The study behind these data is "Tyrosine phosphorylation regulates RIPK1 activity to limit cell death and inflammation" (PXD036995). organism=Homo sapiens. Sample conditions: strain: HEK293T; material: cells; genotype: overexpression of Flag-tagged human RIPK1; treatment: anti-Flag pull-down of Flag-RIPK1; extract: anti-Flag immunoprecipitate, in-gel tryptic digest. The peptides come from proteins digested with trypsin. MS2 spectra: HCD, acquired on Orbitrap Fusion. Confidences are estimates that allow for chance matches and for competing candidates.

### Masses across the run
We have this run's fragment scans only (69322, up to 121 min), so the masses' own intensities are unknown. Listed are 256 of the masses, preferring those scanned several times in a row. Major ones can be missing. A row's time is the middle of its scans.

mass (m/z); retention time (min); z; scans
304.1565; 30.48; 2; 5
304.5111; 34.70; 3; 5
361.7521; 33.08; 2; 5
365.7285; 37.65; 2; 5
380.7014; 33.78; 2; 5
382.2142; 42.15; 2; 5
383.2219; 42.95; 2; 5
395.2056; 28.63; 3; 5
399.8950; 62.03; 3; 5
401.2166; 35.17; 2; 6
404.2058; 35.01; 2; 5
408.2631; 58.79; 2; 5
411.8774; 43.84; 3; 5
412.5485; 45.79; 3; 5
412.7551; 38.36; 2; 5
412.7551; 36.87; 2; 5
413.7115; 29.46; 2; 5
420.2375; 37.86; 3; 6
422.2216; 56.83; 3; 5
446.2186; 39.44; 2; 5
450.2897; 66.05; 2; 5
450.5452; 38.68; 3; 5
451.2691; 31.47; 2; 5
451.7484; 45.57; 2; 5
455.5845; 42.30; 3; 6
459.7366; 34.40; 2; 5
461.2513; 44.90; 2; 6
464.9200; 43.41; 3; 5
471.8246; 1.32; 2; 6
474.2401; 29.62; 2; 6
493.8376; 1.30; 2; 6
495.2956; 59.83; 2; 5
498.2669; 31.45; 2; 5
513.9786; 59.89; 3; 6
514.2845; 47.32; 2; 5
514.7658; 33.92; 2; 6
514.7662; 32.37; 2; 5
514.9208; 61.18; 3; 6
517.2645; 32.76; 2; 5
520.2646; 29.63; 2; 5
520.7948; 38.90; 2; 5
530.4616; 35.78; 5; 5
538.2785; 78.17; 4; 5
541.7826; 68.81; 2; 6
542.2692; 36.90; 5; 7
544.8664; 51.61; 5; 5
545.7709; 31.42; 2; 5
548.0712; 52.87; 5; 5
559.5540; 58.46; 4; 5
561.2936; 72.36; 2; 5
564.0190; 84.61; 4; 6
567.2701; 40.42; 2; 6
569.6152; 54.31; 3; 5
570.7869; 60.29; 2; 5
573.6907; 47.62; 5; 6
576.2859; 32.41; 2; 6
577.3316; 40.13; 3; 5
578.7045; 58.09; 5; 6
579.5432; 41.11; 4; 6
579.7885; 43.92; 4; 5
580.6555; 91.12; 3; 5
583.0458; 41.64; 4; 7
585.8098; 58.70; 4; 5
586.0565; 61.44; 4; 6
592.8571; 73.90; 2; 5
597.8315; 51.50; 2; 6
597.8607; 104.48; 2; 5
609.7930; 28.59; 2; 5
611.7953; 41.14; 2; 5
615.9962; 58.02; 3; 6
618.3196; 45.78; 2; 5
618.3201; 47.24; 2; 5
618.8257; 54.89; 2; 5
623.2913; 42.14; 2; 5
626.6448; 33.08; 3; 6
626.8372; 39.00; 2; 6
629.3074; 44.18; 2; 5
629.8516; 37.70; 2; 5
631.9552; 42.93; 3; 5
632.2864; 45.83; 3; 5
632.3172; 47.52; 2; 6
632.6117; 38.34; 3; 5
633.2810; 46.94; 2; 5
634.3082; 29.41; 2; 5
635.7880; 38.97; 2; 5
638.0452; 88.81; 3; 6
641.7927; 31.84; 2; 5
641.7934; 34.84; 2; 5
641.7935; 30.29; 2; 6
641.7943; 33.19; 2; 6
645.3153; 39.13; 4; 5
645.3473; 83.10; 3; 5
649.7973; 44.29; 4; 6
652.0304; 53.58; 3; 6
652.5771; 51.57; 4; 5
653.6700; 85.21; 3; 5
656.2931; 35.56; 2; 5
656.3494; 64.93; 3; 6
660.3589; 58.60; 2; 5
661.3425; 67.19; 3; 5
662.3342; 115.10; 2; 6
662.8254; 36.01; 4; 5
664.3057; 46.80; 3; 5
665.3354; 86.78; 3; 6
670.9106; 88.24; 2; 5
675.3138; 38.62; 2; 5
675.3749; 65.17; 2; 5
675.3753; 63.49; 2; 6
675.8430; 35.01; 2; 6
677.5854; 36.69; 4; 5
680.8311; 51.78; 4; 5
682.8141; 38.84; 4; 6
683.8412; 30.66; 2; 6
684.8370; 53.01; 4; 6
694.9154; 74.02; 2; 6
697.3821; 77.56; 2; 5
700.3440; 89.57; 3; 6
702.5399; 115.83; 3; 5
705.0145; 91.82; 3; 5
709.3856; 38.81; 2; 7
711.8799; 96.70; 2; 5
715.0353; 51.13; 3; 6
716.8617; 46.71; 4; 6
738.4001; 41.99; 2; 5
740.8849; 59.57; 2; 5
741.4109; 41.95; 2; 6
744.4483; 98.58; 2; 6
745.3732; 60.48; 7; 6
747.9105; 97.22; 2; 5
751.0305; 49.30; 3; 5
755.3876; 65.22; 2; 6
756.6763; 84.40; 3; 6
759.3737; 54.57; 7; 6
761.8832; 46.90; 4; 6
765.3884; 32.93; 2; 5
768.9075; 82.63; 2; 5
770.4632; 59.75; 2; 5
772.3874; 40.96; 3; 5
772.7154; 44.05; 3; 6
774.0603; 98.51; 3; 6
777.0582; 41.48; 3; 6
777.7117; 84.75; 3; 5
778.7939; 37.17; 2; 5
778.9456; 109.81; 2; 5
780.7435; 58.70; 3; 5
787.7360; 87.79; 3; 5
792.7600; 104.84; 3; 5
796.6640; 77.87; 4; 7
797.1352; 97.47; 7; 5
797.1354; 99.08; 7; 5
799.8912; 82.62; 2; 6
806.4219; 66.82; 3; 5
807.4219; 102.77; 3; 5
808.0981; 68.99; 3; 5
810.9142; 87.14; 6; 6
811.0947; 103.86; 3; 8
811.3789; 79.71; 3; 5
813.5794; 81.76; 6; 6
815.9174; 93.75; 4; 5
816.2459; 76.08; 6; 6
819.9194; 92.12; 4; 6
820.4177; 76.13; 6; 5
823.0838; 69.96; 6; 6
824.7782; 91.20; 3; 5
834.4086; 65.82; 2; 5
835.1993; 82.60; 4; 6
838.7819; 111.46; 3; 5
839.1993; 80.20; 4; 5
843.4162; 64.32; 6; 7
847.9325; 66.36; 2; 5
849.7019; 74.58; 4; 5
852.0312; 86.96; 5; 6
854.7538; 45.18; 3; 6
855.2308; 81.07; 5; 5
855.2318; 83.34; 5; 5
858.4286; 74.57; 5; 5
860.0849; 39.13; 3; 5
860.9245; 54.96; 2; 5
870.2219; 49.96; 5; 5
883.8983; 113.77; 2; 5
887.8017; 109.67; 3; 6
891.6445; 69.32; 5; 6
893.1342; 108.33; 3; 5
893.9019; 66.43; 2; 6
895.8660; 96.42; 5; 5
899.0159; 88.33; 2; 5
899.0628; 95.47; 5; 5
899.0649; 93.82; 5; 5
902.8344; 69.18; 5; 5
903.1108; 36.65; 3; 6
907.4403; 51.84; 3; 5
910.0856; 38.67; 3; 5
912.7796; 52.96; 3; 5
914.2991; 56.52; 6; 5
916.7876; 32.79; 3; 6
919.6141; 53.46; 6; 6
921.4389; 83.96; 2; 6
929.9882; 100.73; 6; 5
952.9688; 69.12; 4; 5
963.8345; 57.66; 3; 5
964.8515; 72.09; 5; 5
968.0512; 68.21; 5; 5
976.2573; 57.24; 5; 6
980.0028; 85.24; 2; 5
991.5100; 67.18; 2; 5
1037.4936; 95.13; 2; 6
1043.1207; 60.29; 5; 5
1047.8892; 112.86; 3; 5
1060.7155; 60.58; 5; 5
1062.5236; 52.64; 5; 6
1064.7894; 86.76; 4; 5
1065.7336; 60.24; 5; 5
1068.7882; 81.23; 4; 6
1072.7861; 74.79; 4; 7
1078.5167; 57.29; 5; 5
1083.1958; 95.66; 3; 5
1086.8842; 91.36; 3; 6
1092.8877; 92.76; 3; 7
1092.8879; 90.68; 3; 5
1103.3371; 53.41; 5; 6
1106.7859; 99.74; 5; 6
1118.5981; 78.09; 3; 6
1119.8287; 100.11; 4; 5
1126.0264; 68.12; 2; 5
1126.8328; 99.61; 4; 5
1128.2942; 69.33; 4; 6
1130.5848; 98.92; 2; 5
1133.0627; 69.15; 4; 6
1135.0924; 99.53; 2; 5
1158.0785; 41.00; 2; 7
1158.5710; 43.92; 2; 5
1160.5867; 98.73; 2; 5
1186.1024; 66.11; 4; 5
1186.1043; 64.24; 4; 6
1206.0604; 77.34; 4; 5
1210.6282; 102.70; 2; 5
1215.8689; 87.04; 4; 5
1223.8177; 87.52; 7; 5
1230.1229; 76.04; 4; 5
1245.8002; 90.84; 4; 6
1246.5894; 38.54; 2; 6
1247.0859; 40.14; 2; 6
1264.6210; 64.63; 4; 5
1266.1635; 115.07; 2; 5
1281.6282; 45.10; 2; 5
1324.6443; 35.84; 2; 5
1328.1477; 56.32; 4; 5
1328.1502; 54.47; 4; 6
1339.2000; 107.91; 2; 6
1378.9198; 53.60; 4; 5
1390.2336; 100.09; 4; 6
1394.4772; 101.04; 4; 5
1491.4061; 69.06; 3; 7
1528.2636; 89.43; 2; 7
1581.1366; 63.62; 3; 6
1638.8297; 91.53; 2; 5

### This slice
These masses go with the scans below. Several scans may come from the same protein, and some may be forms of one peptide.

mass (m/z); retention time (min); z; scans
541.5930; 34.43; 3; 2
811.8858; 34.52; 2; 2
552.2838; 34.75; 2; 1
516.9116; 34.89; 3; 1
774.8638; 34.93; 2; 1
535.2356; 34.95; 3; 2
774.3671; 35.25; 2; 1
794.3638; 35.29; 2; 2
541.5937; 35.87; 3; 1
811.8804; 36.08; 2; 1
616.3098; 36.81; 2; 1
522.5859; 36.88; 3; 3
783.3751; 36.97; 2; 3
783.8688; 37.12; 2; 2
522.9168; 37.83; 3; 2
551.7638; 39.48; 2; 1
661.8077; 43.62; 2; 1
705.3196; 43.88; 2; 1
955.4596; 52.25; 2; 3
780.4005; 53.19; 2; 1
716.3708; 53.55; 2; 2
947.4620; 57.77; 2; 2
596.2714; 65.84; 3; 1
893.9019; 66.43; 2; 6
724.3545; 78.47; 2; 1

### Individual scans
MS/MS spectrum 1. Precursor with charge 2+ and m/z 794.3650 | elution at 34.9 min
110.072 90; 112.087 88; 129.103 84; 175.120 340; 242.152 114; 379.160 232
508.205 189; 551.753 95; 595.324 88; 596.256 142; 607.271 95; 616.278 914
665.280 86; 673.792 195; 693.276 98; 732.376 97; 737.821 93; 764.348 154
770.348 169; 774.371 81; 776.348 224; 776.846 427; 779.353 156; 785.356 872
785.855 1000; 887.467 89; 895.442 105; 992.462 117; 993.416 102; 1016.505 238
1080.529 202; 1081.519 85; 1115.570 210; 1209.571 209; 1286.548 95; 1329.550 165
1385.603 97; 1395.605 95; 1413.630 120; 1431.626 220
Interpreted peaks: y1 +R 175.120; y5 595.324; y6 +H 732.376; y7 +Y 895.442; y9 +AN 1080.529; y10 +E 1209.571; y11²⁺ +D[Cation:Na] 673.792; y12²⁺ +Q 737.821; b2 +LQ 242.152; b3 +D[Cation:Na] 379.160; b4 +E 508.205; b6 +AN 693.276; b8 +YH 993.416; b12 1413.630; y8-NH3 992.462; y11-NH3 1329.550; y11-NH3²⁺ 665.280; b12-H2O 1395.605; precursor-H2O²⁺ 785.356; precursor-NH3²⁺ 785.855; H immonium 110.072; R-NH3 immonium 112.087
Peptide: LQDEANYHLYGSR plus a sodium ion in place of a proton (+21.982 Da), site not determined (0.90)
From: Receptor-interacting serine/threonine-protein kinase 1 (RIPK1, Q13546)

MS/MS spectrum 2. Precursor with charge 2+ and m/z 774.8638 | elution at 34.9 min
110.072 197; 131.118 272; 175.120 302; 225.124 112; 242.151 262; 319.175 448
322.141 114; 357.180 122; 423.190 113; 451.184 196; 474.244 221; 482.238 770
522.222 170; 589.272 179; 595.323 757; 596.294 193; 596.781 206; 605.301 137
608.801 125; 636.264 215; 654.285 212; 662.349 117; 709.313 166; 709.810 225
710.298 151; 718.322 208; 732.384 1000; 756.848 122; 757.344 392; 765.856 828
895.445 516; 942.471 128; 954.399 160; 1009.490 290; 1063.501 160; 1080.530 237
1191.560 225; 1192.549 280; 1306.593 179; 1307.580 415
Interpreted peaks: none made
Peptide: no reliable match

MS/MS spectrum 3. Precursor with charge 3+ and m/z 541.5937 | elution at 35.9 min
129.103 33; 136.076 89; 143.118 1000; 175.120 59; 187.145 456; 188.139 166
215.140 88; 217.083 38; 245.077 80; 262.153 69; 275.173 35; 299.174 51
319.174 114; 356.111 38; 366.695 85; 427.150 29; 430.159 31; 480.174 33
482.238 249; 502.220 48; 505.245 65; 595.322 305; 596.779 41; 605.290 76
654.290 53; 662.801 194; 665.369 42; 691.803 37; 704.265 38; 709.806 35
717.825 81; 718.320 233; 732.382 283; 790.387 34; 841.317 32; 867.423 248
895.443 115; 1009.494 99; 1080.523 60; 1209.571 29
Relative to scan 1, this peptide measures about 35.04 Da heavier. Recurring here: that scan's y1, y5, y6, y7, y9 and y10.
Interpreted peaks: y1 +R 175.120; y2 +S 262.153; y3 +G 319.174; y4 +Y 482.238; y5 +L 595.322; y6 +H 732.382; y6²⁺ 366.695; y7 +Y 895.443; y8 +N 1009.494; y8²⁺ 505.245; y9 +A 1080.523; y10 +E 1209.571; y10²⁺ 605.290; y11²⁺ +D 662.801; b2 +[Carbamidomethyl]-LQ 299.174; y10-NH3²⁺ 596.779; y11-NH3²⁺ 654.290; y12-H2O²⁺ 717.825; y12-NH3²⁺ 718.320; a1 143.118; int. DE-CO 217.083; int. DE 245.077; int. DEAN 430.159; Y immonium 136.076
Peptide: [Carbamidomethyl]-LQDEANYHLYGSR (0.70)
From: Receptor-interacting serine/threonine-protein kinase 1 (RIPK1, Q13546), if the peptide is right

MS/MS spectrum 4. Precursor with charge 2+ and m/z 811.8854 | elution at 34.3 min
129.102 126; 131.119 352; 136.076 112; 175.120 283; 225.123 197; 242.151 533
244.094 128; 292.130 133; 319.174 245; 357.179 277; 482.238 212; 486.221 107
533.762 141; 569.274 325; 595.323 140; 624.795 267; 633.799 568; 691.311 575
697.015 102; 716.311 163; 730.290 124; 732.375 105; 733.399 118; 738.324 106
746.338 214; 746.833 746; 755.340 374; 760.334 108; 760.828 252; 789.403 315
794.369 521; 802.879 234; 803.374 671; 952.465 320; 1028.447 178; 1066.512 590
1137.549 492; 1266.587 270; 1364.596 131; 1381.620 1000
Compared with scan 1, this peptide measures about 35.04 Da heavier. The peaks in common include scan 1's b2, y1 and y5. Shifted by that mass, divided by the ion's charge: scan 1's b8 to 1028.447, y11²⁺ to 691.311, y12²⁺ to 755.340.
Interpreted peaks: y1 +R 175.120; y3 +GS 319.174; y4 +Y 482.238; y5 +L 595.323; y6 +H[Carbamidomethyl] 789.403; y7 +Y 952.465; y8 +N 1066.512; y8²⁺ 533.762; y9 +A 1137.549; y9²⁺ 569.274; y10 +E 1266.587; y10²⁺ 633.799; y11 +D 1381.620; y11²⁺ 691.311; y12²⁺ +Q 755.340; b2 +LQ 242.151; b3 +D 357.179; b4 +E 486.221; b8 1028.447; y10-H2O²⁺ 624.795; y11-NH3 1364.596; y12-H2O²⁺ 746.338; y12-NH3²⁺ 746.833; b2-NH3 225.123; b12-NH3²⁺ 716.311; precursor-H2O²⁺ 802.879; precursor-NH3²⁺ 803.374; int. QD 244.094; Y immonium 136.076
Peptide: LQDEANYH[Carbamidomethyl]LYGSR (0.75)
From: Receptor-interacting serine/threonine-protein kinase 1 (RIPK1, Q13546), if the peptide is right

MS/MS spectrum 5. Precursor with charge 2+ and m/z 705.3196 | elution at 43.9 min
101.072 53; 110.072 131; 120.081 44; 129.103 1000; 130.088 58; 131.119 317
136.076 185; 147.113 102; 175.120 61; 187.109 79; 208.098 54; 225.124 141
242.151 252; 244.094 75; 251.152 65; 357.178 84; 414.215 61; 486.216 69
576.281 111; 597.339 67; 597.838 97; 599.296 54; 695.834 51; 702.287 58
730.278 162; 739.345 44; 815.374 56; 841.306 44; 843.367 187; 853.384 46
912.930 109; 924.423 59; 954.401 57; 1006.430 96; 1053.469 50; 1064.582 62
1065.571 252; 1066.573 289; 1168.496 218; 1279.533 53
Interpreted peaks: y5 576.281; y6 +Y 739.345; y7 +N 853.384; y8 +A 924.423; y9 +E 1053.469; y10 +D 1168.496; b2 +LQ 242.151; b3 +D 357.178; y11-NH3 1279.533; b2-NH3 225.124; b8-NH3 954.401; int. YHL 414.215; Q immonium 101.072; H immonium 110.072; Y immonium 136.076
Peptide: LQDEANYHLYGS (0.99)
From: Receptor-interacting serine/threonine-protein kinase 1 (RIPK1, Q13546)

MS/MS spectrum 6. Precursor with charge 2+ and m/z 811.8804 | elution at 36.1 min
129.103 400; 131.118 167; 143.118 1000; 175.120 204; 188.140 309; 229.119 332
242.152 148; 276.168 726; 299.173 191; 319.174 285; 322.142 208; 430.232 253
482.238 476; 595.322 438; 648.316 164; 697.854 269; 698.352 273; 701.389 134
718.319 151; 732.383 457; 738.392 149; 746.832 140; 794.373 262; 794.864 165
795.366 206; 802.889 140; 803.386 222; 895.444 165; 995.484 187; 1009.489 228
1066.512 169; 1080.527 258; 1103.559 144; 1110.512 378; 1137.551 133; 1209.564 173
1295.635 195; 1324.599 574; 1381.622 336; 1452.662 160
Relative to scan 1, the neutral mass is about 35.03 Da heavier. Shared peaks include scan 1's y1, y5, y6, y7, y9 and y10.
Interpreted peaks: y1 +R 175.120; y3 +GS 319.174; y4 +Y 482.238; y5 +L 595.322; y6 +H 732.383; y7 +Y 895.444; y8 +N 1009.489; y9 +A 1080.527; y10 +E 1209.564; y11 +D 1324.599; y12 +Q 1452.662; b2 +[Carbamidomethyl]-LQ 299.173; y12-NH3²⁺ 718.319; a1 143.118
Peptide: [Carbamidomethyl]-LQDEANYHLYGSR (0.80)
From: Receptor-interacting serine/threonine-protein kinase 1 (RIPK1, Q13546), if the peptide is right

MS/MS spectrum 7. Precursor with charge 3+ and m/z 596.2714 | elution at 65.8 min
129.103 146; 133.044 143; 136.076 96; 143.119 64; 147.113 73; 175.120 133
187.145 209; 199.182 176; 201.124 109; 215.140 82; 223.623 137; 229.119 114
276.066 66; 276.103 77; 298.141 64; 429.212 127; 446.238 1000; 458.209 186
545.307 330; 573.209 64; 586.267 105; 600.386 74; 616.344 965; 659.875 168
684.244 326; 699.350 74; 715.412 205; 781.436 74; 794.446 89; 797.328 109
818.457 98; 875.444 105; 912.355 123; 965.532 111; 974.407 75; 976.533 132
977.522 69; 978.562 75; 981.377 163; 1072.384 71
Interpreted peaks: y1 +R 175.120; y4 +PSS 446.238; y4²⁺ 223.623; y5 +V 545.307; y6 +A 616.344; y7 +V 715.412; y8 +C[Carbamidomethyl] 875.444; b2 +M[Oxidation]Q 276.103; b5 +S[Phospho]LQ 684.244; b6 +L 797.328; b7 +D 912.355; b8 +C[Carbamidomethyl] 1072.384; y4-NH3 429.212; b4-H3PO4 458.209; b5-H3PO4 586.267; b6-H3PO4 699.350; b8-H3PO4 974.407; int. LD-CO 201.124; int. LD 229.119; int. DC[Carbamidomethyl] 276.066; C(cam) immonium 133.044
Peptide: M[Oxidation]QS[Phospho]LQLDC[Carbamidomethyl]VAVPSSR (0.98)
From: Receptor-interacting serine/threonine-protein kinase 1 (RIPK1, Q13546)

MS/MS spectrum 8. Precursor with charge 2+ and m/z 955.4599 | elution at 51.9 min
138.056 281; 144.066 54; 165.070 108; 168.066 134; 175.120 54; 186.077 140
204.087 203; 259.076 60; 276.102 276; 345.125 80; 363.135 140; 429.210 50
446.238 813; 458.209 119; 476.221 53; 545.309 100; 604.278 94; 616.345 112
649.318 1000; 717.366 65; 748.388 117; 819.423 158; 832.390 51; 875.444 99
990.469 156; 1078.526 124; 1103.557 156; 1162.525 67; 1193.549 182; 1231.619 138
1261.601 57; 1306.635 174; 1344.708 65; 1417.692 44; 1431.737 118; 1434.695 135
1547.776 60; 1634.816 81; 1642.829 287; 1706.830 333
Interpreted peaks: y1 +R 175.120; y4 +PSS 446.238; y5 +V 545.309; y6 +A 616.345; y8 +C[Carbamidomethyl]V 875.444; y9 +D 990.469; y10 +L 1103.557; y11 +Q 1231.619; y12 +L 1344.708; y13 +S 1431.737; b2 +M[Oxidation]Q 276.102; b3 +S 363.135; b4 +L 476.221; b5 +Q 604.278; b6 +L 717.366; b7 +D 832.390; b10 +C[Carbamidomethyl]VA 1162.525; b11 +V 1261.601; y4-NH3 429.210; b2-NH3 259.076; b3-H2O 345.125; b4-H2O 458.209; HexNAc fragment oxonium 138.056; HexNAc fragment oxonium 144.066; HexNAc-2H2O oxonium 168.066; HexNAc-H2O oxonium 186.077; HexNAc oxonium 204.087; Y0 1706.830
Peptide: M[Oxidation]QSLQLDC[Carbamidomethyl]VAVPSSR + O-linked sugar of composition HexNAc1 (+203.079 Da) (site open) (0.90)
From: Receptor-interacting serine/threonine-protein kinase 1 (RIPK1, Q13546)

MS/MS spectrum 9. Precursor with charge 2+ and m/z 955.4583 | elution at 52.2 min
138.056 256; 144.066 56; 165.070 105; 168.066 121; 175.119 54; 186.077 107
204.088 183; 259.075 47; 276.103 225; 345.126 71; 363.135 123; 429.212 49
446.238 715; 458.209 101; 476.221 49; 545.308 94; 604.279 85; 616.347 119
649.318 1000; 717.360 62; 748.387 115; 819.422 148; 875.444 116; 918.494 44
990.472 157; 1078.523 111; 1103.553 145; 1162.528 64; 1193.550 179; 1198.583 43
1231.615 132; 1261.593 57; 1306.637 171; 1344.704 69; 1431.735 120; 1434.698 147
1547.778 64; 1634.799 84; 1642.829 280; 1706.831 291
Interpreted peaks: y1 +R 175.119; y4 +PSS 446.238; y5 +V 545.308; y6 +A 616.347; y8 +C[Carbamidomethyl]V 875.444; y9 +D 990.472; y10 +L 1103.553; y11 +Q 1231.615; y12 +L 1344.704; y13 +S 1431.735; b2 +M[Oxidation]Q 276.103; b3 +S 363.135; b4 +L 476.221; b5 +Q 604.279; b6 +L 717.360; b10 1162.528; b11 +V 1261.593; y4-NH3 429.212; b2-NH3 259.075; b3-H2O 345.126; b4-H2O 458.209; HexNAc fragment oxonium 138.056; HexNAc fragment oxonium 144.066; HexNAc-2H2O oxonium 168.066; HexNAc-H2O oxonium 186.077; HexNAc oxonium 204.088; Y0 1706.831
Peptide: M[Oxidation]QSLQLDC[Carbamidomethyl]VAVPSSR and O-linked sugar of composition HexNAc1 (+203.079 Da), position not fixed by the fragments (0.90)
From: Receptor-interacting serine/threonine-protein kinase 1 (RIPK1, Q13546)

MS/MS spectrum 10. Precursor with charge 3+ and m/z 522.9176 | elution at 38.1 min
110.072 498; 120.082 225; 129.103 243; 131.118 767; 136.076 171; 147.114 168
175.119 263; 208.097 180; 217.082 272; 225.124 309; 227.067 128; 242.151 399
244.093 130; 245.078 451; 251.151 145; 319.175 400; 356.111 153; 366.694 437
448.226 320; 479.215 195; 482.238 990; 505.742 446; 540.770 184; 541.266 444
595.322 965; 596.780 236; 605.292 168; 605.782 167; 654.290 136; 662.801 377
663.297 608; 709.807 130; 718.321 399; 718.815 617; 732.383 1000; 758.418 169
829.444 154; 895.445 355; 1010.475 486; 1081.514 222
Against scan 1, this peptide measures about 20.98 Da lighter. The peaks in common include scan 1's b2, y1, y5, y6 and y7. Shifted by that mass, divided by the ion's charge: that scan's y11²⁺ to 663.297.
Interpreted peaks: y1 +R 175.119; y3 +GS 319.175; y4 +Y 482.238; y5 +L 595.322; y6 +H 732.383; y6²⁺ 366.694; y7 +Y 895.445; y7²⁺ 448.226; y8 +N[Deamidated] 1010.475; y8²⁺ 505.742; y9 +A 1081.514; y9²⁺ 541.266; y10²⁺ +E 605.782; y11²⁺ +D 663.297; b2 +LQ 242.151; y10-H2O²⁺ 596.780; y11-H2O²⁺ 654.290; y12-H2O²⁺ 718.321; y12-NH3²⁺ 718.815; b2-NH3 225.124; int. DE-CO 217.082; int. DE-H2O 227.067; int. QD 244.093; int. DE 245.078; int. HL 251.151; H immonium 110.072; Y immonium 136.076
Peptide: LQDEAN[Deamidated]YHLYGSR (0.99)
From: Receptor-interacting serine/threonine-protein kinase 1 (RIPK1, Q13546)

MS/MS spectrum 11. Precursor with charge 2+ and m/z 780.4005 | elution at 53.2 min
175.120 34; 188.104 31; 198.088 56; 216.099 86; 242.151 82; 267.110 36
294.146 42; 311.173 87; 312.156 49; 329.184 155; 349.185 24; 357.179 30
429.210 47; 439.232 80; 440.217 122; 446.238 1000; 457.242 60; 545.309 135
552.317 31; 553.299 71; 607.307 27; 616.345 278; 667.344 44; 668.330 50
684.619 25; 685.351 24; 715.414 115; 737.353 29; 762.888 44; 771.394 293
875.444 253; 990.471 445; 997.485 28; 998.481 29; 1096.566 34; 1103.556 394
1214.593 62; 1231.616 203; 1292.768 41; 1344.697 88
Relative to scan 7, this peptide measures about 227.01 Da lighter. Shared peaks include scan 7's y1, y4, y5, y6, y7 and y8. Shifted by that mass: that scan's b5 to 457.242 (b4 here), b7 to 685.351 (b6 here).
Interpreted peaks: y1 +R 175.120; y3 +SS 349.185; y4 +P 446.238; y5 +V 545.309; y6 +A 616.345; y7 +V 715.414; y8 +C[Carbamidomethyl] 875.444; y9 +D 990.471; y10 +L 1103.556; y11 +Q 1231.616; y12 +L 1344.697; b2 +QS 216.099; b3 +L 329.184; b4 +Q 457.242; b6 +LD 685.351; y4-NH3 429.210; y11-NH3 1214.593; y11-H2O²⁺ 607.307; b2-H2O 198.088; b3-H2O 311.173; b3-NH3 312.156; b4-H2O 439.232; b4-NH3 440.217; b5-H2O 552.317; b5-NH3 553.299; b6-H2O 667.344; b6-NH3 668.330; b9-H2O 997.485; a2 188.104; precursor-H2O²⁺ 771.394; int. LQ 242.151; int. QLD 357.179; b9-H2O iso1 998.481
Peptide: QSLQLDC[Carbamidomethyl]VAVPSSR (0.99)
From: Receptor-interacting serine/threonine-protein kinase 1 (RIPK1, Q13546)

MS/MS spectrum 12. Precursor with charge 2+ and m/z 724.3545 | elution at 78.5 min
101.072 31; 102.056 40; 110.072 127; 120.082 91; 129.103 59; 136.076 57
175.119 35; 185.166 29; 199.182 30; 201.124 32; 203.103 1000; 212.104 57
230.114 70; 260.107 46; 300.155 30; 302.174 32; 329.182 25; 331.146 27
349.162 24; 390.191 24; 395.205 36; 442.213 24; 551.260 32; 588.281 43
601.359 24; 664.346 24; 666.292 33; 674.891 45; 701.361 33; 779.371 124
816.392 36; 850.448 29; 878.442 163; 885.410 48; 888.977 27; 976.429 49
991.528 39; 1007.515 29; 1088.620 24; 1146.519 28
Interpreted peaks: y2 +PS 203.103; y3 +V 302.174; b2 +MQ 260.107; b5 +SLQ 588.281; b6 +L 701.361; b7 +D 816.392; b8 +C[Carbamidomethyl] 976.429; b10 +VA 1146.519; b4-H2O 442.213; int. SL 201.124; int. QSL 329.182; int. C[Carbamidomethyl]VA 331.146; Q immonium 101.072
Peptide: MQSLQLDC[Carbamidomethyl]VAVPS (0.99)
From: Receptor-interacting serine/threonine-protein kinase 1 (RIPK1, Q13546)

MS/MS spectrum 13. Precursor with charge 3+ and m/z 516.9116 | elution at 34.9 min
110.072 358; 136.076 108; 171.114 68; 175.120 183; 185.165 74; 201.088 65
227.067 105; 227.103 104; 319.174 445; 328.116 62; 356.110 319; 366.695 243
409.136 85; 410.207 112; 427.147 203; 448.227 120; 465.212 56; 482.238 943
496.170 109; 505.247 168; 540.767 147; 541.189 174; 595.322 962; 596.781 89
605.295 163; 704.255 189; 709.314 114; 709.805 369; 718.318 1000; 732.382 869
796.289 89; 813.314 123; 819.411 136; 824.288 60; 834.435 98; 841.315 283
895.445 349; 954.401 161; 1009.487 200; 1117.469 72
Against scan 10, the neutral mass is about 18.02 Da lighter. Recurring here: scan 10's y1, y3, y4, y5, y6, y6²⁺, y7 and y7²⁺.
Interpreted peaks: y1 +R 175.120; y3 +GS 319.174; y4 +Y 482.238; y5 +L 595.322; y6 +H 732.382; y6²⁺ 366.695; y7 +Y 895.445; y7²⁺ 448.227; y8 +N 1009.487; y8²⁺ 505.247; y9²⁺ +A 540.767; y12²⁺ +Q[Ammonia-loss]DE 718.318; b8 954.401; y4-NH3 465.212; y10-NH3²⁺ 596.781; y12-H2O²⁺ 709.314; y12-NH3²⁺ 709.805; int. EA 201.088; int. Q[Ammonia-loss]D 227.067; int. Q[Ammonia-loss]DE 356.110; int. Q[Ammonia-loss]DEA 427.147; H immonium 110.072; Y immonium 136.076
Peptide: LQ[Ammonia-loss]DEANYHLYGSR (0.70)
From: Receptor-interacting serine/threonine-protein kinase 1 (RIPK1, Q13546), if the peptide is right

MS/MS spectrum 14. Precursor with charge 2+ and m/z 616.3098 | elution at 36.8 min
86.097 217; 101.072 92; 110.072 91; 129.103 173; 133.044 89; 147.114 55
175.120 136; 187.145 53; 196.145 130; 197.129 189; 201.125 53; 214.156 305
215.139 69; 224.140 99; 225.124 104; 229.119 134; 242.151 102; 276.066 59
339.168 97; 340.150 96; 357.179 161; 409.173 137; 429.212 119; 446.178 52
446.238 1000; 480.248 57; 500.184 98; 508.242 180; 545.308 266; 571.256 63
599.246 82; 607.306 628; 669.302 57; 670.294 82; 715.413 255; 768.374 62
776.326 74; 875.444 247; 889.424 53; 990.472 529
Against scan 11, the neutral mass is about 328.18 Da lighter. Recurring here: that scan's y1, y4, y5, y7, y8 and y9. Moved by the same mass: scan 11's b6 to 357.179 (b3 here).
Interpreted peaks: y1 +R 175.120; y4 +PSS 446.238; y5 +V 545.308; y7 +VA 715.413; y8 +C[Carbamidomethyl] 875.444; y9 +D 990.472; b2 +QL 242.151; b3 +D 357.179; y4-NH3 429.212; b2-H2O 224.140; b2-NH3 225.124; b3-H2O 339.168; b3-NH3 340.150; b4-NH3 500.184; b6-H2O 669.302; b6-NH3 670.294; b7-H2O 768.374; a1 101.072; a2 214.156; precursor-H2O²⁺ 607.306; int. VP 197.129; int. LD-CO 201.125; int. LD 229.119; int. DC[Carbamidomethyl] 276.066; L/I immonium 86.097; C(cam) immonium 133.044
Peptide: QLDC[Carbamidomethyl]VAVPSSR (0.99)
From: Receptor-interacting serine/threonine-protein kinase 1 (RIPK1, Q13546)

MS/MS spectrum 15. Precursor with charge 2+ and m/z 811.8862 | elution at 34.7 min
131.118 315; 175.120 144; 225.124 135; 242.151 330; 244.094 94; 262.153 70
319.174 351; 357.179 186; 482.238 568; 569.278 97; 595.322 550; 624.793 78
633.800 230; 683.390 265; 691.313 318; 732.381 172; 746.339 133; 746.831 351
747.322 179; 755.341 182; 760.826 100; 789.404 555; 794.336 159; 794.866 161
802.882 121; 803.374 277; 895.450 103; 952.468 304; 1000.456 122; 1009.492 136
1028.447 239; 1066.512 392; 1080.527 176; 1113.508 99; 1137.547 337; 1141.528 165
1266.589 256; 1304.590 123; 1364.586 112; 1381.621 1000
Compared with scan 1, this peptide measures about 35.04 Da heavier. Recurring here: that scan's b2, y1 and y5. Shifted by that mass, divided by the ion's charge: scan 1's b8 to 1028.447, y11²⁺ to 691.313, y12²⁺ to 755.341.
Interpreted peaks: y1 +R 175.120; y2 +S 262.153; y3 +G 319.174; y4 +Y 482.238; y5 +L 595.322; y6 +H[Carbamidomethyl] 789.404; y7 +Y 952.468; y8 +N 1066.512; y9 +A 1137.547; y9²⁺ 569.278; y10 +E 1266.589; y10²⁺ 633.800; y11 +D 1381.621; y11²⁺ 691.313; y12²⁺ +Q 755.341; b2 +LQ 242.151; b3 +D 357.179; b8 1028.447; b9 +L 1141.528; b10 +Y 1304.590; y10-H2O²⁺ 624.793; y11-NH3 1364.586; y12-H2O²⁺ 746.339; y12-NH3²⁺ 746.831; b2-NH3 225.124; a8 1000.456; precursor-H2O²⁺ 802.882; precursor-NH3²⁺ 803.374; int. QD 244.094
Peptide: LQDEANYH[Carbamidomethyl]LYGSR (0.75)
From: Receptor-interacting serine/threonine-protein kinase 1 (RIPK1, Q13546), if the peptide is right

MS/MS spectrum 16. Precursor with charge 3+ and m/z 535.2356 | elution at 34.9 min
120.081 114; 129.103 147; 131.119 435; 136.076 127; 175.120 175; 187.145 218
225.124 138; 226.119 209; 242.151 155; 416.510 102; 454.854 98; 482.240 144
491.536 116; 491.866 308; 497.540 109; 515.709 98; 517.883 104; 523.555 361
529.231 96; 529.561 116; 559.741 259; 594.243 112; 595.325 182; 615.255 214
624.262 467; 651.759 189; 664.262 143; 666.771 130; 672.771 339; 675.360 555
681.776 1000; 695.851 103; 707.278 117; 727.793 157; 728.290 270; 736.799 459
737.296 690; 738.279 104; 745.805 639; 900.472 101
Relative to scan 1, this peptide measures about 15.97 Da heavier. The peaks in common include that scan's b2, y1 and y5. Shifted by that mass, divided by the ion's charge: scan 1's y11²⁺ to 681.776, y12²⁺ to 745.805.
Interpreted peaks: y1 +R 175.120; y4 +YGS 482.240; y5 +L 595.325; y10²⁺ 624.262; y10³⁺ 416.510; y11²⁺ +D 681.776; y11³⁺ 454.854; y12²⁺ +Q 745.805; y12³⁺ 497.540; b2 +LQ 242.151; y10-H2O²⁺ 615.255; y11-H2O²⁺ 672.771; y12-H2O²⁺ 736.799; y12-NH3²⁺ 737.296; b2-NH3 225.124; precursor-H2O³⁺ 529.231; precursor-NH3³⁺ 529.561; Y immonium 136.076
Peptide: LQDEANYHLYGSR with a calcium ion in place of two protons (+37.947 Da) (unlocalised) (0.90)
From: Receptor-interacting serine/threonine-protein kinase 1 (RIPK1, Q13546)

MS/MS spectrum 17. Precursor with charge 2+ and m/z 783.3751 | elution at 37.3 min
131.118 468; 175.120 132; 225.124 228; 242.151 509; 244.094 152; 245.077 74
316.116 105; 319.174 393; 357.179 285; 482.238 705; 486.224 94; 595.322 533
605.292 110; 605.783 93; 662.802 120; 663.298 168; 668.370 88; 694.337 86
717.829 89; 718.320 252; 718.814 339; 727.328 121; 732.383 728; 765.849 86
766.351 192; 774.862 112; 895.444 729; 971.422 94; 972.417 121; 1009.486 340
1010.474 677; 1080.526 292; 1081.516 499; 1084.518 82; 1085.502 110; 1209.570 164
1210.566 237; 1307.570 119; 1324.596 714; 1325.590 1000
Compared with scan 10, the neutral mass is about 1.00 Da lighter. Shared peaks include that scan's b2, y1, y3, y4, y5, y6 and y7. Moved by the same mass, divided by the ion's charge: scan 10's y8 to 1009.486, y9 to 1080.526, y10²⁺ to 605.292, y11²⁺ to 662.802.
Interpreted peaks: y1 +R 175.120; y3 +GS 319.174; y4 +Y 482.238; y5 +L 595.322; y6 +H 732.383; y7 +Y 895.444; y8 +N 1009.486; y9 +A 1080.526; y10 +E 1209.570; y10²⁺ 605.292; y11 +D 1324.596; y11²⁺ 662.802; b2 +LQ 242.151; b3 +D 357.179; b4 +E 486.224; b8 971.422; b9 +L 1084.518; y11-NH3 1307.570; y12-H2O²⁺ 717.829; y12-NH3²⁺ 718.320; b2-NH3 225.124; precursor-NH3²⁺ 774.862; int. QD 244.094; int. DE 245.077; int. DEA 316.116; y11²⁺ iso1 663.298; y10 iso1 1210.566; y11 iso1 1325.590
Peptide: LQDEANYHLYGSR (0.99)
From: Receptor-interacting serine/threonine-protein kinase 1 (RIPK1, Q13546)

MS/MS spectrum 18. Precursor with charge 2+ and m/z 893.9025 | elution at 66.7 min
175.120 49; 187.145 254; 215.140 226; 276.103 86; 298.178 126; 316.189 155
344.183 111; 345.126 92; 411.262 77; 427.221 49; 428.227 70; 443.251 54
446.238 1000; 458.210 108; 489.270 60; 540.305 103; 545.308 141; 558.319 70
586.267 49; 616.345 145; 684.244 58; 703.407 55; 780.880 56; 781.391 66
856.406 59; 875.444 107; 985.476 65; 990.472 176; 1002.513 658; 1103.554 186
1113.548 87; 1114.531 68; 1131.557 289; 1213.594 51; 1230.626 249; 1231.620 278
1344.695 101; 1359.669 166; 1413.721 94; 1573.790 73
The same neutral mass as scan 7, at another charge. Shared peaks include that scan's b2, b5, y1, y4, y5, y6 and y8.
Interpreted peaks: y1 +R 175.120; y4 +PSS 446.238; y5 +V 545.308; y6 +A 616.345; y8 +C[Carbamidomethyl]V 875.444; y9 +D 990.472; y10 +L 1103.554; y11 +Q 1231.620; y12 +L 1344.695; b2 +M[Oxidation]Q 276.103; b5 +S[Phospho]LQ 684.244; y4-H2O 428.227; y11-H2O 1213.594; y13-H3PO4 1413.721; b3-H3PO4 345.126; b4-H3PO4 458.210; b5-H3PO4 586.267
Peptide: M[Oxidation]QS[Phospho]LQLDC[Carbamidomethyl]VAVPSSR (0.99)
From: Receptor-interacting serine/threonine-protein kinase 1 (RIPK1, Q13546)

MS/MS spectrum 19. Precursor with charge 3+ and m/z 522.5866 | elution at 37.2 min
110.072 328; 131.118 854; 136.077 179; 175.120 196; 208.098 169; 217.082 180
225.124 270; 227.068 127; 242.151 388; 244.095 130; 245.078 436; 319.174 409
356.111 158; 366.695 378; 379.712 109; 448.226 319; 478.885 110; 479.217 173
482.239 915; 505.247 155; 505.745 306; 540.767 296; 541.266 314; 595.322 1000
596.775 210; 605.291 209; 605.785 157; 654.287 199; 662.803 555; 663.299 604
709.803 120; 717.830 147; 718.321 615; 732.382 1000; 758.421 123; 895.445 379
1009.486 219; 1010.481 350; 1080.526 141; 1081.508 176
Same neutral mass as scan 17, in a different charge state and at about the same time. Shared peaks include scan 17's y4, y5, y6, y7, y8, y9, y10²⁺ and y11²⁺.
Interpreted peaks: y1 +R 175.120; y3 +GS 319.174; y4 +Y 482.239; y5 +L 595.322; y6 +H 732.382; y6²⁺ 366.695; y7 +Y 895.445; y7²⁺ 448.226; y8 +N 1009.486; y8²⁺ 505.247; y9 +A 1080.526; y9²⁺ 540.767; y10²⁺ +E 605.291; y11²⁺ +D 662.803; b2 +LQ 242.151; y10-NH3²⁺ 596.775; y11-NH3²⁺ 654.287; y12-H2O²⁺ 717.830; y12-NH3²⁺ 718.321; b2-NH3 225.124; int. DE-CO 217.082; int. DE-H2O 227.068; int. QD 244.095; int. DE 245.078; H immonium 110.072; Y immonium 136.077; y9²⁺ iso1 541.266; y11²⁺ iso1 663.299
Peptide: LQDEANYHLYGSR (0.99)
From: Receptor-interacting serine/threonine-protein kinase 1 (RIPK1, Q13546)

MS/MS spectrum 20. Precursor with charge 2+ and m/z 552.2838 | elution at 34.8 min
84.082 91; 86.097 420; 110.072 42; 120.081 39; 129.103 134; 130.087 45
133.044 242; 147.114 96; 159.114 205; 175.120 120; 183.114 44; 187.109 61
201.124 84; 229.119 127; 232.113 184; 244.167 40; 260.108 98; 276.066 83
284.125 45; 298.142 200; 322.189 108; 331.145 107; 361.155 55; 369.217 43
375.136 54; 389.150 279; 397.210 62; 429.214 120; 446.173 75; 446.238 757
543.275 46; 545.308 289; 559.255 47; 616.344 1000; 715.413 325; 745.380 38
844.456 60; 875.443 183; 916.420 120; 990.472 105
Against scan 14, this peptide measures about 128.05 Da lighter. Recurring here: scan 14's y1, y4, y5, y7, y8 and y9. Shifted by that mass: scan 14's b3 to 229.119 (b2 here).
Interpreted peaks: y1 +R 175.120; y4 +PSS 446.238; y5 +V 545.308; y6 +A 616.344; y7 +V 715.413; y8 +C[Carbamidomethyl] 875.443; y9 +D 990.472; b2 +LD 229.119; b3 +C[Carbamidomethyl] 389.150; b5 +VA 559.255; y4-NH3 429.214; a2 201.124; a3 361.155; precursor-H2O²⁺ 543.275; int. C[Carbamidomethyl]V-CO 232.113; int. C[Carbamidomethyl]V 260.108; int. DC[Carbamidomethyl] 276.066; int. C[Carbamidomethyl]VA 331.145; int. DC[Carbamidomethyl]V 375.136; int. DC[Carbamidomethyl]VA 446.173; L/I immonium 86.097; C(cam) immonium 133.044
Peptide: LDC[Carbamidomethyl]VAVPSSR (0.99)
From: Receptor-interacting serine/threonine-protein kinase 1 (RIPK1, Q13546)

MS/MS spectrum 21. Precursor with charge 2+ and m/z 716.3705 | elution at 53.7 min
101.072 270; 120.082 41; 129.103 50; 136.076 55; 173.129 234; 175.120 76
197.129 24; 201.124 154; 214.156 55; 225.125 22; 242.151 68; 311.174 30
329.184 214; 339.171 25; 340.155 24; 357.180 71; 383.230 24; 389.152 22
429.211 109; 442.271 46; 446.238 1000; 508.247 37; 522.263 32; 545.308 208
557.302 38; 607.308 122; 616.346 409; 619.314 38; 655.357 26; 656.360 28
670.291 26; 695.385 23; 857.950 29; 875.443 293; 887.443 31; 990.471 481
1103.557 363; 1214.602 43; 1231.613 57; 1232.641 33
Relative to scan 11, the neutral mass is about 128.06 Da lighter. The peaks in common include that scan's y1, y4, y5, y6, y8, y9, y10 and y11. Moved by the same mass: scan 11's b3 to 201.124 (b2 here), b4 to 329.184 (b3 here), b6 to 557.302 (b5 here).
Interpreted peaks: y1 +R 175.120; y4 +PSS 446.238; y5 +V 545.308; y6 +A 616.346; y8 +C[Carbamidomethyl]V 875.443; y9 +D 990.471; y10 +L 1103.557; y11 +Q 1231.613; b2 +SL 201.124; b3 +Q 329.184; b4 +L 442.271; b5 +D 557.302; b8 +C[Carbamidomethyl]VA 887.443; y4-NH3 429.211; y11-NH3 1214.602; y11-H2O²⁺ 607.308; b3-H2O 311.174; a2 173.129; int. VP 197.129; int. LQ-CO 214.156; int. LQ 242.151; int. QLD 357.180; int. LDC[Carbamidomethyl] 389.152; Q immonium 101.072
Peptide: SLQLDC[Carbamidomethyl]VAVPSSR (0.99)
From: Receptor-interacting serine/threonine-protein kinase 1 (RIPK1, Q13546)

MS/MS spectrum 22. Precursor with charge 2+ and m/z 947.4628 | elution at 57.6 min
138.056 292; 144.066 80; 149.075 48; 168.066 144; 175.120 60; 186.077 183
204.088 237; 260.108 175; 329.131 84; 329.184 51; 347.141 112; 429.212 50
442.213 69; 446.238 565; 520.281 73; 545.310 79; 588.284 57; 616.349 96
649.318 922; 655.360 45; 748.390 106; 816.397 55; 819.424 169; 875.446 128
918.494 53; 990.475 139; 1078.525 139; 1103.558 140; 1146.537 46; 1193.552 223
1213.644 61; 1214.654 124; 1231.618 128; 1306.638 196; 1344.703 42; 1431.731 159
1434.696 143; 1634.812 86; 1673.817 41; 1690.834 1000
Interpreted peaks: y1 +R 175.120; y4 +PSS 446.238; y5 +V 545.310; y6 +A 616.349; y8 +C[Carbamidomethyl]V 875.446; y9 +D 990.475; y10 +L 1103.558; y11 +Q 1231.618; y12 +L 1344.703; y13 +S 1431.731; b2 +MQ 260.108; b3 +S 347.141; b5 +LQ 588.284; b7 +LD 816.397; b10 +C[Carbamidomethyl]VA 1146.537; y4-NH3 429.212; b3-H2O 329.131; b4-H2O 442.213; HexNAc fragment oxonium 138.056; HexNAc fragment oxonium 144.066; HexNAc-2H2O oxonium 168.066; HexNAc-H2O oxonium 186.077; HexNAc oxonium 204.088; Y0 1690.834; int. QSL 329.184
Peptide: MQSLQLDC[Carbamidomethyl]VAVPSSR with O-linked sugar of composition HexNAc1 (+203.079 Da); the site is not settled (0.90)
From: Receptor-interacting serine/threonine-protein kinase 1 (RIPK1, Q13546)

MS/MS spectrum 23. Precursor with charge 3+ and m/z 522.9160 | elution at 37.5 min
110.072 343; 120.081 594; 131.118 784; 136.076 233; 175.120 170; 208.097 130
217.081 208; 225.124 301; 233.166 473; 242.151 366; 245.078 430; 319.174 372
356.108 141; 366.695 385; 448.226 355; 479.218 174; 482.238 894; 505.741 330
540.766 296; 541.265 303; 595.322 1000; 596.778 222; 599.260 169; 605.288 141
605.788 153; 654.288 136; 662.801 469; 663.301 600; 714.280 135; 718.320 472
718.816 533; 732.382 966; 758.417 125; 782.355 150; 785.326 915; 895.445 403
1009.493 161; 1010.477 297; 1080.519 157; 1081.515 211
Same precursor as scan 10. Shared peaks include that scan's y7, y7²⁺, y8, y8²⁺, y9, y9²⁺, y10²⁺ and y11²⁺.
Interpreted peaks: y1 +R 175.120; y3 +GS 319.174; y4 +Y 482.238; y5 +L 595.322; y6 +H 732.382; y6²⁺ 366.695; y7 +Y 895.445; y7²⁺ 448.226; y8 +N[Deamidated] 1010.477; y8²⁺ 505.741; y9 +A 1081.515; y9²⁺ 541.265; y10²⁺ +E 605.788; y11²⁺ +D 663.301; b2 +LQ 242.151; y10-H2O²⁺ 596.778; y11-H2O²⁺ 654.288; y12-H2O²⁺ 718.320; y12-NH3²⁺ 718.816; b2-NH3 225.124; int. DE-CO 217.081; int. DE 245.078; H immonium 110.072; Y immonium 136.076
Peptide: LQDEAN[Deamidated]YHLYGSR (0.90) / LQDEANYHLYGSR isolated at M+1 (0.10)
From: Receptor-interacting serine/threonine-protein kinase 1 (RIPK1, Q13546)

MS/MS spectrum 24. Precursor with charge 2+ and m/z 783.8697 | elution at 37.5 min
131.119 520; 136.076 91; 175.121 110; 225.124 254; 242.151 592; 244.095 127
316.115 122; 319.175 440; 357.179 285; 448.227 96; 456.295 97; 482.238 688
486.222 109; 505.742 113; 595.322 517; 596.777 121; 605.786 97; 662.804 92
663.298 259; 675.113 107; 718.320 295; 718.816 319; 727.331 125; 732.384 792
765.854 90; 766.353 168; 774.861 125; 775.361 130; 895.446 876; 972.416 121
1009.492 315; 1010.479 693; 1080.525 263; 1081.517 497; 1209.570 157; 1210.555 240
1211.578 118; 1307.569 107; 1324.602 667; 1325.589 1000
Same neutral mass as scan 23, in a different charge state and at about the same time. The peaks in common include that scan's y6, y7, y7²⁺, y8, y8²⁺, y9, y10²⁺ and y11²⁺.
Interpreted peaks: y1 +R 175.121; y3 +GS 319.175; y4 +Y 482.238; y5 +L 595.322; y6 +H 732.384; y7 +Y 895.446; y7²⁺ 448.227; y8 +N[Deamidated] 1010.479; y8²⁺ 505.742; y9 +A 1081.517; y10 +E 1210.555; y10²⁺ 605.786; y11 +D 1325.589; y11²⁺ 663.298; y12²⁺ +Q 727.331; b2 +LQ 242.151; b3 +D 357.179; b4 +E 486.222; b8 972.416; y10-H2O²⁺ 596.777; y11-H2O 1307.569; y12-H2O²⁺ 718.320; y12-NH3²⁺ 718.816; b2-NH3 225.124; precursor-H2O²⁺ 774.861; precursor-NH3²⁺ 775.361; int. QD 244.095; int. DEA 316.115; Y immonium 136.076
Peptide: LQDEAN[Deamidated]YHLYGSR (0.99)
From: Receptor-interacting serine/threonine-protein kinase 1 (RIPK1, Q13546)

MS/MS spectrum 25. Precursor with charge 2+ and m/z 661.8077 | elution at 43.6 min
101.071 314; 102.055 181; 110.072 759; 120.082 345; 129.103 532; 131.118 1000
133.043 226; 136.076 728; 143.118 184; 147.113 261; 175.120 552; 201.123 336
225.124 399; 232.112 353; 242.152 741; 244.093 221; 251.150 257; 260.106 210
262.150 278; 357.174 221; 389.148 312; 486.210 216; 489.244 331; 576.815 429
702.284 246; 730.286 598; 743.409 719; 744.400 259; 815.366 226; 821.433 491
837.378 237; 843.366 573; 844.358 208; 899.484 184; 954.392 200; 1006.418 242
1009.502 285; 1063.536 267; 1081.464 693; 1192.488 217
Relative to scan 5, this peptide measures about 87.02 Da lighter. Shared peaks include that scan's b2 and b3. Moved by the same mass: scan 5's y10 to 1081.464 (y9 here).
Interpreted peaks: y4 489.244; y7 +ANY 837.378; y9 +DE 1081.464; b2 +LQ 242.152; b3 +D 357.174; b8²⁺ 486.210; y10-NH3 1192.488; b2-NH3 225.124; b8-NH3 954.392; Q immonium 101.071; E immonium 102.055; H immonium 110.072; Y immonium 136.076
Peptide: LQDEANYHLYG (0.99)
From: Receptor-interacting serine/threonine-protein kinase 1 (RIPK1, Q13546)

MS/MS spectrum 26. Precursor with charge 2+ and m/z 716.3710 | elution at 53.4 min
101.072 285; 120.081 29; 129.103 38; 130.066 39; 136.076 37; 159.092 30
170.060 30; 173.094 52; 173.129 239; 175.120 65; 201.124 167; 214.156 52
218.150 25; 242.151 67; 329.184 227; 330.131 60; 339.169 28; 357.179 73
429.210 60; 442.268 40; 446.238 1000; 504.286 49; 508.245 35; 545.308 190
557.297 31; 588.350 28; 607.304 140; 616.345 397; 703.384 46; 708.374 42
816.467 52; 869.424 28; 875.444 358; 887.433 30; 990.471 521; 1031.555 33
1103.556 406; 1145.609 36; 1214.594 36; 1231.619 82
Same precursor as scan 21 and at about the same time. Recurring here: scan 21's y1, y4, y5, y6, y8, y9, y10 and y11.
Interpreted peaks: y1 +R 175.120; y4 +PSS 446.238; y5 +V 545.308; y6 +A 616.345; y8 +C[Carbamidomethyl]V 875.444; y9 +D 990.471; y10 +L 1103.556; y11 +Q 1231.619; b2 +SL 201.124; b3 +Q 329.184; b4 +L 442.268; b5 +D 557.297; b8 +C[Carbamidomethyl]VA 887.433; y4-NH3 429.210; y11-NH3 1214.594; y11-H2O²⁺ 607.304; b8-H2O 869.424; a2 173.129; int. LQ-CO 214.156; int. LQ 242.151; int. QLD 357.179; Q immonium 101.072
Peptide: SLQLDC[Carbamidomethyl]VAVPSSR (0.99)
From: Receptor-interacting serine/threonine-protein kinase 1 (RIPK1, Q13546)

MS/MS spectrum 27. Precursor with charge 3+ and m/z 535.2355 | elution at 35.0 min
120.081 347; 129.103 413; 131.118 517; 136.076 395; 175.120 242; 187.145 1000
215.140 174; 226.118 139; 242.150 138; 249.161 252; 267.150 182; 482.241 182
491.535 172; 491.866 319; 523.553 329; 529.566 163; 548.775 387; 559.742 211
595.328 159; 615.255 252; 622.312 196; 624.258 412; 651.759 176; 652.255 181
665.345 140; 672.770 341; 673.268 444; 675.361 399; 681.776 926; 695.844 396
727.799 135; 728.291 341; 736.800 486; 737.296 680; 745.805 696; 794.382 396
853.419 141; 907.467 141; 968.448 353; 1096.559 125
The same precursor as scan 16 and at about the same time. Shared peaks include scan 16's b2, y1, y4, y5, y10²⁺, y11²⁺ and y12²⁺.
Interpreted peaks: y1 +R 175.120; y4 +YGS 482.241; y5 +L 595.328; y10²⁺ 624.258; y11²⁺ +D 681.776; y12²⁺ +Q 745.805; b2 +LQ 242.150; y10-H2O²⁺ 615.255; y11-H2O²⁺ 672.770; y11-NH3²⁺ 673.268; y12-H2O²⁺ 736.800; y12-NH3²⁺ 737.296; precursor-NH3³⁺ 529.566; Y immonium 136.076
Peptide: LQDEANYHLYGSR + a calcium ion in place of two protons (+37.947 Da) (site open) (0.90)
From: Receptor-interacting serine/threonine-protein kinase 1 (RIPK1, Q13546)

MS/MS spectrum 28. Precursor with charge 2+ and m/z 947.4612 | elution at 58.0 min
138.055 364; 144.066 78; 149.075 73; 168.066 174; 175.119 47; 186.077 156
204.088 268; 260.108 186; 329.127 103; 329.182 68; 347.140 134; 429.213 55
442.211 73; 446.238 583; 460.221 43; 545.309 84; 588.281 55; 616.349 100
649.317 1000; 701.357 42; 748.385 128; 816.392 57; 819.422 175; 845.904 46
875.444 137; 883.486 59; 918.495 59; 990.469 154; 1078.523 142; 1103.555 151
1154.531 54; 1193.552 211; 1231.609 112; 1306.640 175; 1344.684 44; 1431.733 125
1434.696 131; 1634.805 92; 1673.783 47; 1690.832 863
Interpreted peaks: y1 +R 175.119; y4 +PSS 446.238; y5 +V 545.309; y6 +A 616.349; y8 +C[Carbamidomethyl]V 875.444; y9 +D 990.469; y10 +L 1103.555; y11 +Q 1231.609; y12 +L 1344.684; y13 +S 1431.733; b2 +MQ 260.108; b3 +S 347.140; b4 +L 460.221; b5 +Q 588.281; b6 +L 701.357; b7 +D 816.392; y4-NH3 429.213; b3-H2O 329.127; b4-H2O 442.211; HexNAc fragment oxonium 138.055; HexNAc fragment oxonium 144.066; HexNAc-2H2O oxonium 168.066; HexNAc-H2O oxonium 186.077; HexNAc oxonium 204.088; Y0²⁺ 845.904; Y0 1690.832; int. QSL 329.182
Peptide: MQSLQLDC[Carbamidomethyl]VAVPSSR, carrying O-linked sugar of composition HexNAc1 (+203.079 Da) at an undetermined site (0.90)
From: Receptor-interacting serine/threonine-protein kinase 1 (RIPK1, Q13546)

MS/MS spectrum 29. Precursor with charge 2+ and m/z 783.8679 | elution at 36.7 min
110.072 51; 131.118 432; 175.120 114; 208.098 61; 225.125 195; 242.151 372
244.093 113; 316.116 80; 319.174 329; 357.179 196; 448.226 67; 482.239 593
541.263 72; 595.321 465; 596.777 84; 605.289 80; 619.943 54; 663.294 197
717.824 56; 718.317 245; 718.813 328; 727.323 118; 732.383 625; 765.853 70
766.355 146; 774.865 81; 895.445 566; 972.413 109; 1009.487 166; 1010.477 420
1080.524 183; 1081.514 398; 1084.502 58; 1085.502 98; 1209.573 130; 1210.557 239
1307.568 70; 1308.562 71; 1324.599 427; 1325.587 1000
Same precursor as scan 24. Recurring here: scan 24's y7, y7²⁺, y8, y9, y10, y11, y11²⁺ and y12²⁺.
Interpreted peaks: y1 +R 175.120; y3 +GS 319.174; y4 +Y 482.239; y5 +L 595.321; y6 +H 732.383; y7 +Y 895.445; y7²⁺ 448.226; y8 +N[Deamidated] 1010.477; y9 +A 1081.514; y9²⁺ 541.263; y10 +E 1210.557; y11 +D 1325.587; y11²⁺ 663.294; y12²⁺ +Q 727.323; b2 +LQ 242.151; b3 +D 357.179; b8 972.413; b9 +L 1085.502; y10-H2O²⁺ 596.777; y11-H2O 1307.568; y11-NH3 1308.562; y12-H2O²⁺ 718.317; y12-NH3²⁺ 718.813; b2-NH3 225.125; precursor-H2O²⁺ 774.865; int. QD 244.093; int. DEA 316.116; H immonium 110.072
Peptide: LQDEAN[Deamidated]YHLYGSR (0.98)
From: Receptor-interacting serine/threonine-protein kinase 1 (RIPK1, Q13546)

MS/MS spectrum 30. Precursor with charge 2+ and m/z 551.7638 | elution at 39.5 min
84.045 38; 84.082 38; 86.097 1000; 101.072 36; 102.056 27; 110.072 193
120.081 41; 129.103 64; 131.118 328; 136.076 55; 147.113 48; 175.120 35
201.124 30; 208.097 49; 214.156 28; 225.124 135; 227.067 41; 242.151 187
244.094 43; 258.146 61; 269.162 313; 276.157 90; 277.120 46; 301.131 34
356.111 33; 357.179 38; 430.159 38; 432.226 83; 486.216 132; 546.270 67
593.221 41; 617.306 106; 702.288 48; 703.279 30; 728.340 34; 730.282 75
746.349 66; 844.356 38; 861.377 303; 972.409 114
Against scan 25, this peptide measures about 220.09 Da lighter. Recurring here: that scan's b2 and b3. Shifted by that mass: scan 25's y4 to 269.162 (y2 here), y9 to 861.377 (y7 here).
Interpreted peaks: y2 +HL 269.162; y3 +Y 432.226; y4 +N 546.270; y5 +A 617.306; y6 +E 746.349; y7 +D 861.377; b2 +LQ 242.151; b3 +D 357.179; y6-H2O 728.340; y7-NH3 844.356; y8-NH3 972.409; b2-NH3 225.124; a2 214.156; int. QD 244.094; int. YH 301.131; int. DEAN 430.159; E-H2O immonium 84.045; L/I immonium 86.097; Q immonium 101.072; E immonium 102.056; H immonium 110.072; Y immonium 136.076
Peptide: LQDEANYHL (0.99)
From: Receptor-interacting serine/threonine-protein kinase 1 (RIPK1, Q13546)

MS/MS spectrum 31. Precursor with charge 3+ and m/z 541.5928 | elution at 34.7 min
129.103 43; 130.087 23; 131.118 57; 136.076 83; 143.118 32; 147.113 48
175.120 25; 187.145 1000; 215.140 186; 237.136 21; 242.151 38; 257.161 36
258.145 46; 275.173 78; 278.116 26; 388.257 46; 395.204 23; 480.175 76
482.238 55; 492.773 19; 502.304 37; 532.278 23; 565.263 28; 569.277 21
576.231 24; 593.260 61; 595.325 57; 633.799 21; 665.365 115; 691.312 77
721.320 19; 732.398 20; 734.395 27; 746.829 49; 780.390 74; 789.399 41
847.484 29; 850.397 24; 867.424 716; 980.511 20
Interpreted peaks: y1 +R 175.120; y4 +YGS 482.238; y5 +L 595.325; y6 +H[Carbamidomethyl] 789.399; y6²⁺ 395.204; y9²⁺ +ANY 569.277; y10²⁺ +E 633.799; y11²⁺ +D 691.312; b2 +LQ 242.151; y12-NH3²⁺ 746.829; Y immonium 136.076
Peptide: LQDEANYH[Carbamidomethyl]LYGSR (0.40)
From: Receptor-interacting serine/threonine-protein kinase 1 (RIPK1, Q13546), if the peptide is right

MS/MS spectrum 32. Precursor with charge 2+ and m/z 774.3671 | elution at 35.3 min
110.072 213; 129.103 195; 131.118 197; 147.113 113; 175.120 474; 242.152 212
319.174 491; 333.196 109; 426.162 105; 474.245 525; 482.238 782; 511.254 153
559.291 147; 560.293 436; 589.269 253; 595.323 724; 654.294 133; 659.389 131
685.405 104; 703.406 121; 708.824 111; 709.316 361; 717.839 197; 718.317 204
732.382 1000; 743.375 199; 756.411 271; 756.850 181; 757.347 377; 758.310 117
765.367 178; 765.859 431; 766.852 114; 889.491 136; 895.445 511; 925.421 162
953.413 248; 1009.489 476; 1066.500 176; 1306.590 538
Against scan 17, the neutral mass is about 18.02 Da lighter. Recurring here: that scan's b2, y1, y3, y4, y5, y6, y7 and y8. Moved by the same mass: that scan's b8 to 953.413, b9 to 1066.500, y11 to 1306.590.
Interpreted peaks: y1 +R 175.120; y3 +GS 319.174; y4 +Y 482.238; y5 +L 595.323; y6 +H 732.382; y7 +Y 895.445; y8 +N 1009.489; y11 +D[Dehydrated]EA 1306.590; b2 +LQ 242.152; b8 953.413; b9 +L 1066.500; y12-H2O²⁺ 708.824; y12-NH3²⁺ 709.316; a8 925.421; precursor-H2O²⁺ 765.367; precursor-NH3²⁺ 765.859; int. QD[Dehydrated]EA 426.162; H immonium 110.072
Peptide: LQD[Dehydrated]EANYHLYGSR (0.55) / LQDE[Dehydrated]ANYHLYGSR (0.30)
From: Receptor-interacting serine/threonine-protein kinase 1 (RIPK1, Q13546)

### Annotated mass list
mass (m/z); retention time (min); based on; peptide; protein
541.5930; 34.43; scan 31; LQDEANYH[Carbamidomethyl]LYGSR (only a guess); RIPK1, if the peptide is right
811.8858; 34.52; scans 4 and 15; LQDEANYH[Carbamidomethyl]LYGSR (uncertain); RIPK1, if the peptide is right
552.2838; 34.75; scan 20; LDC[Carbamidomethyl]VAVPSSR; RIPK1
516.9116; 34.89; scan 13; LQ[Ammonia-loss]DEANYHLYGSR (uncertain); RIPK1, if the peptide is right
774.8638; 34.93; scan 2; not assigned; -
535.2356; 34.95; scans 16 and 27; LQDEANYHLYGSR and a calcium ion in place of two protons (+37.947 Da), position not fixed by the fragments; RIPK1
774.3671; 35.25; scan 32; LQD[Dehydrated]EANYHLYGSR (site uncertain); RIPK1
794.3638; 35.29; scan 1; LQDEANYHLYGSR, carrying a sodium ion in place of a proton (+21.982 Da) at an undetermined site; RIPK1
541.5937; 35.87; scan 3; [Carbamidomethyl]-LQDEANYHLYGSR (uncertain); RIPK1, if the peptide is right
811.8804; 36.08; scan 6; [Carbamidomethyl]-LQDEANYHLYGSR (uncertain); RIPK1, if the peptide is right
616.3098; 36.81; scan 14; QLDC[Carbamidomethyl]VAVPSSR; RIPK1
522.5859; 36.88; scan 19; LQDEANYHLYGSR; RIPK1
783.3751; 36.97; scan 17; LQDEANYHLYGSR; RIPK1
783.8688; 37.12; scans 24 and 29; LQDEAN[Deamidated]YHLYGSR; RIPK1
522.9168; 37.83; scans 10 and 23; LQDEAN[Deamidated]YHLYGSR; RIPK1
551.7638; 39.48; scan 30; LQDEANYHL; RIPK1
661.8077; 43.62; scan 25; LQDEANYHLYG; RIPK1
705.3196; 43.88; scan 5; LQDEANYHLYGS; RIPK1
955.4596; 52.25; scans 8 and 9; M[Oxidation]QSLQLDC[Carbamidomethyl]VAVPSSR plus O-linked sugar of composition HexNAc1 (+203.079 Da), site not determined; RIPK1
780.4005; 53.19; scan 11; QSLQLDC[Carbamidomethyl]VAVPSSR; RIPK1
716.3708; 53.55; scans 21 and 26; SLQLDC[Carbamidomethyl]VAVPSSR; RIPK1
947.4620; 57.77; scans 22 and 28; MQSLQLDC[Carbamidomethyl]VAVPSSR with O-linked sugar of composition HexNAc1 (+203.079 Da); the site is not settled; RIPK1
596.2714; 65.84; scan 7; M[Oxidation]QS[Phospho]LQLDC[Carbamidomethyl]VAVPSSR; RIPK1
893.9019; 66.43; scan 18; M[Oxidation]QS[Phospho]LQLDC[Carbamidomethyl]VAVPSSR; RIPK1
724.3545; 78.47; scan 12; MQSLQLDC[Carbamidomethyl]VAVPS; RIPK1

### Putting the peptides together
- Scans 1, 5, 7, 8, 9, 10, 11, 12, 14, 16, 17, 18, 19, 20, 21, 22, 23, 24, 25, 26, 27, 28, 29, 30 and 32: 10 peptides of Receptor-interacting serine/threonine-protein kinase 1 (RIPK1, Q13546). These scans cover residues 318-332 and 378-390 of its 671 residues. Scans 3, 4, 6, 13, 15 and 31 may belong here too.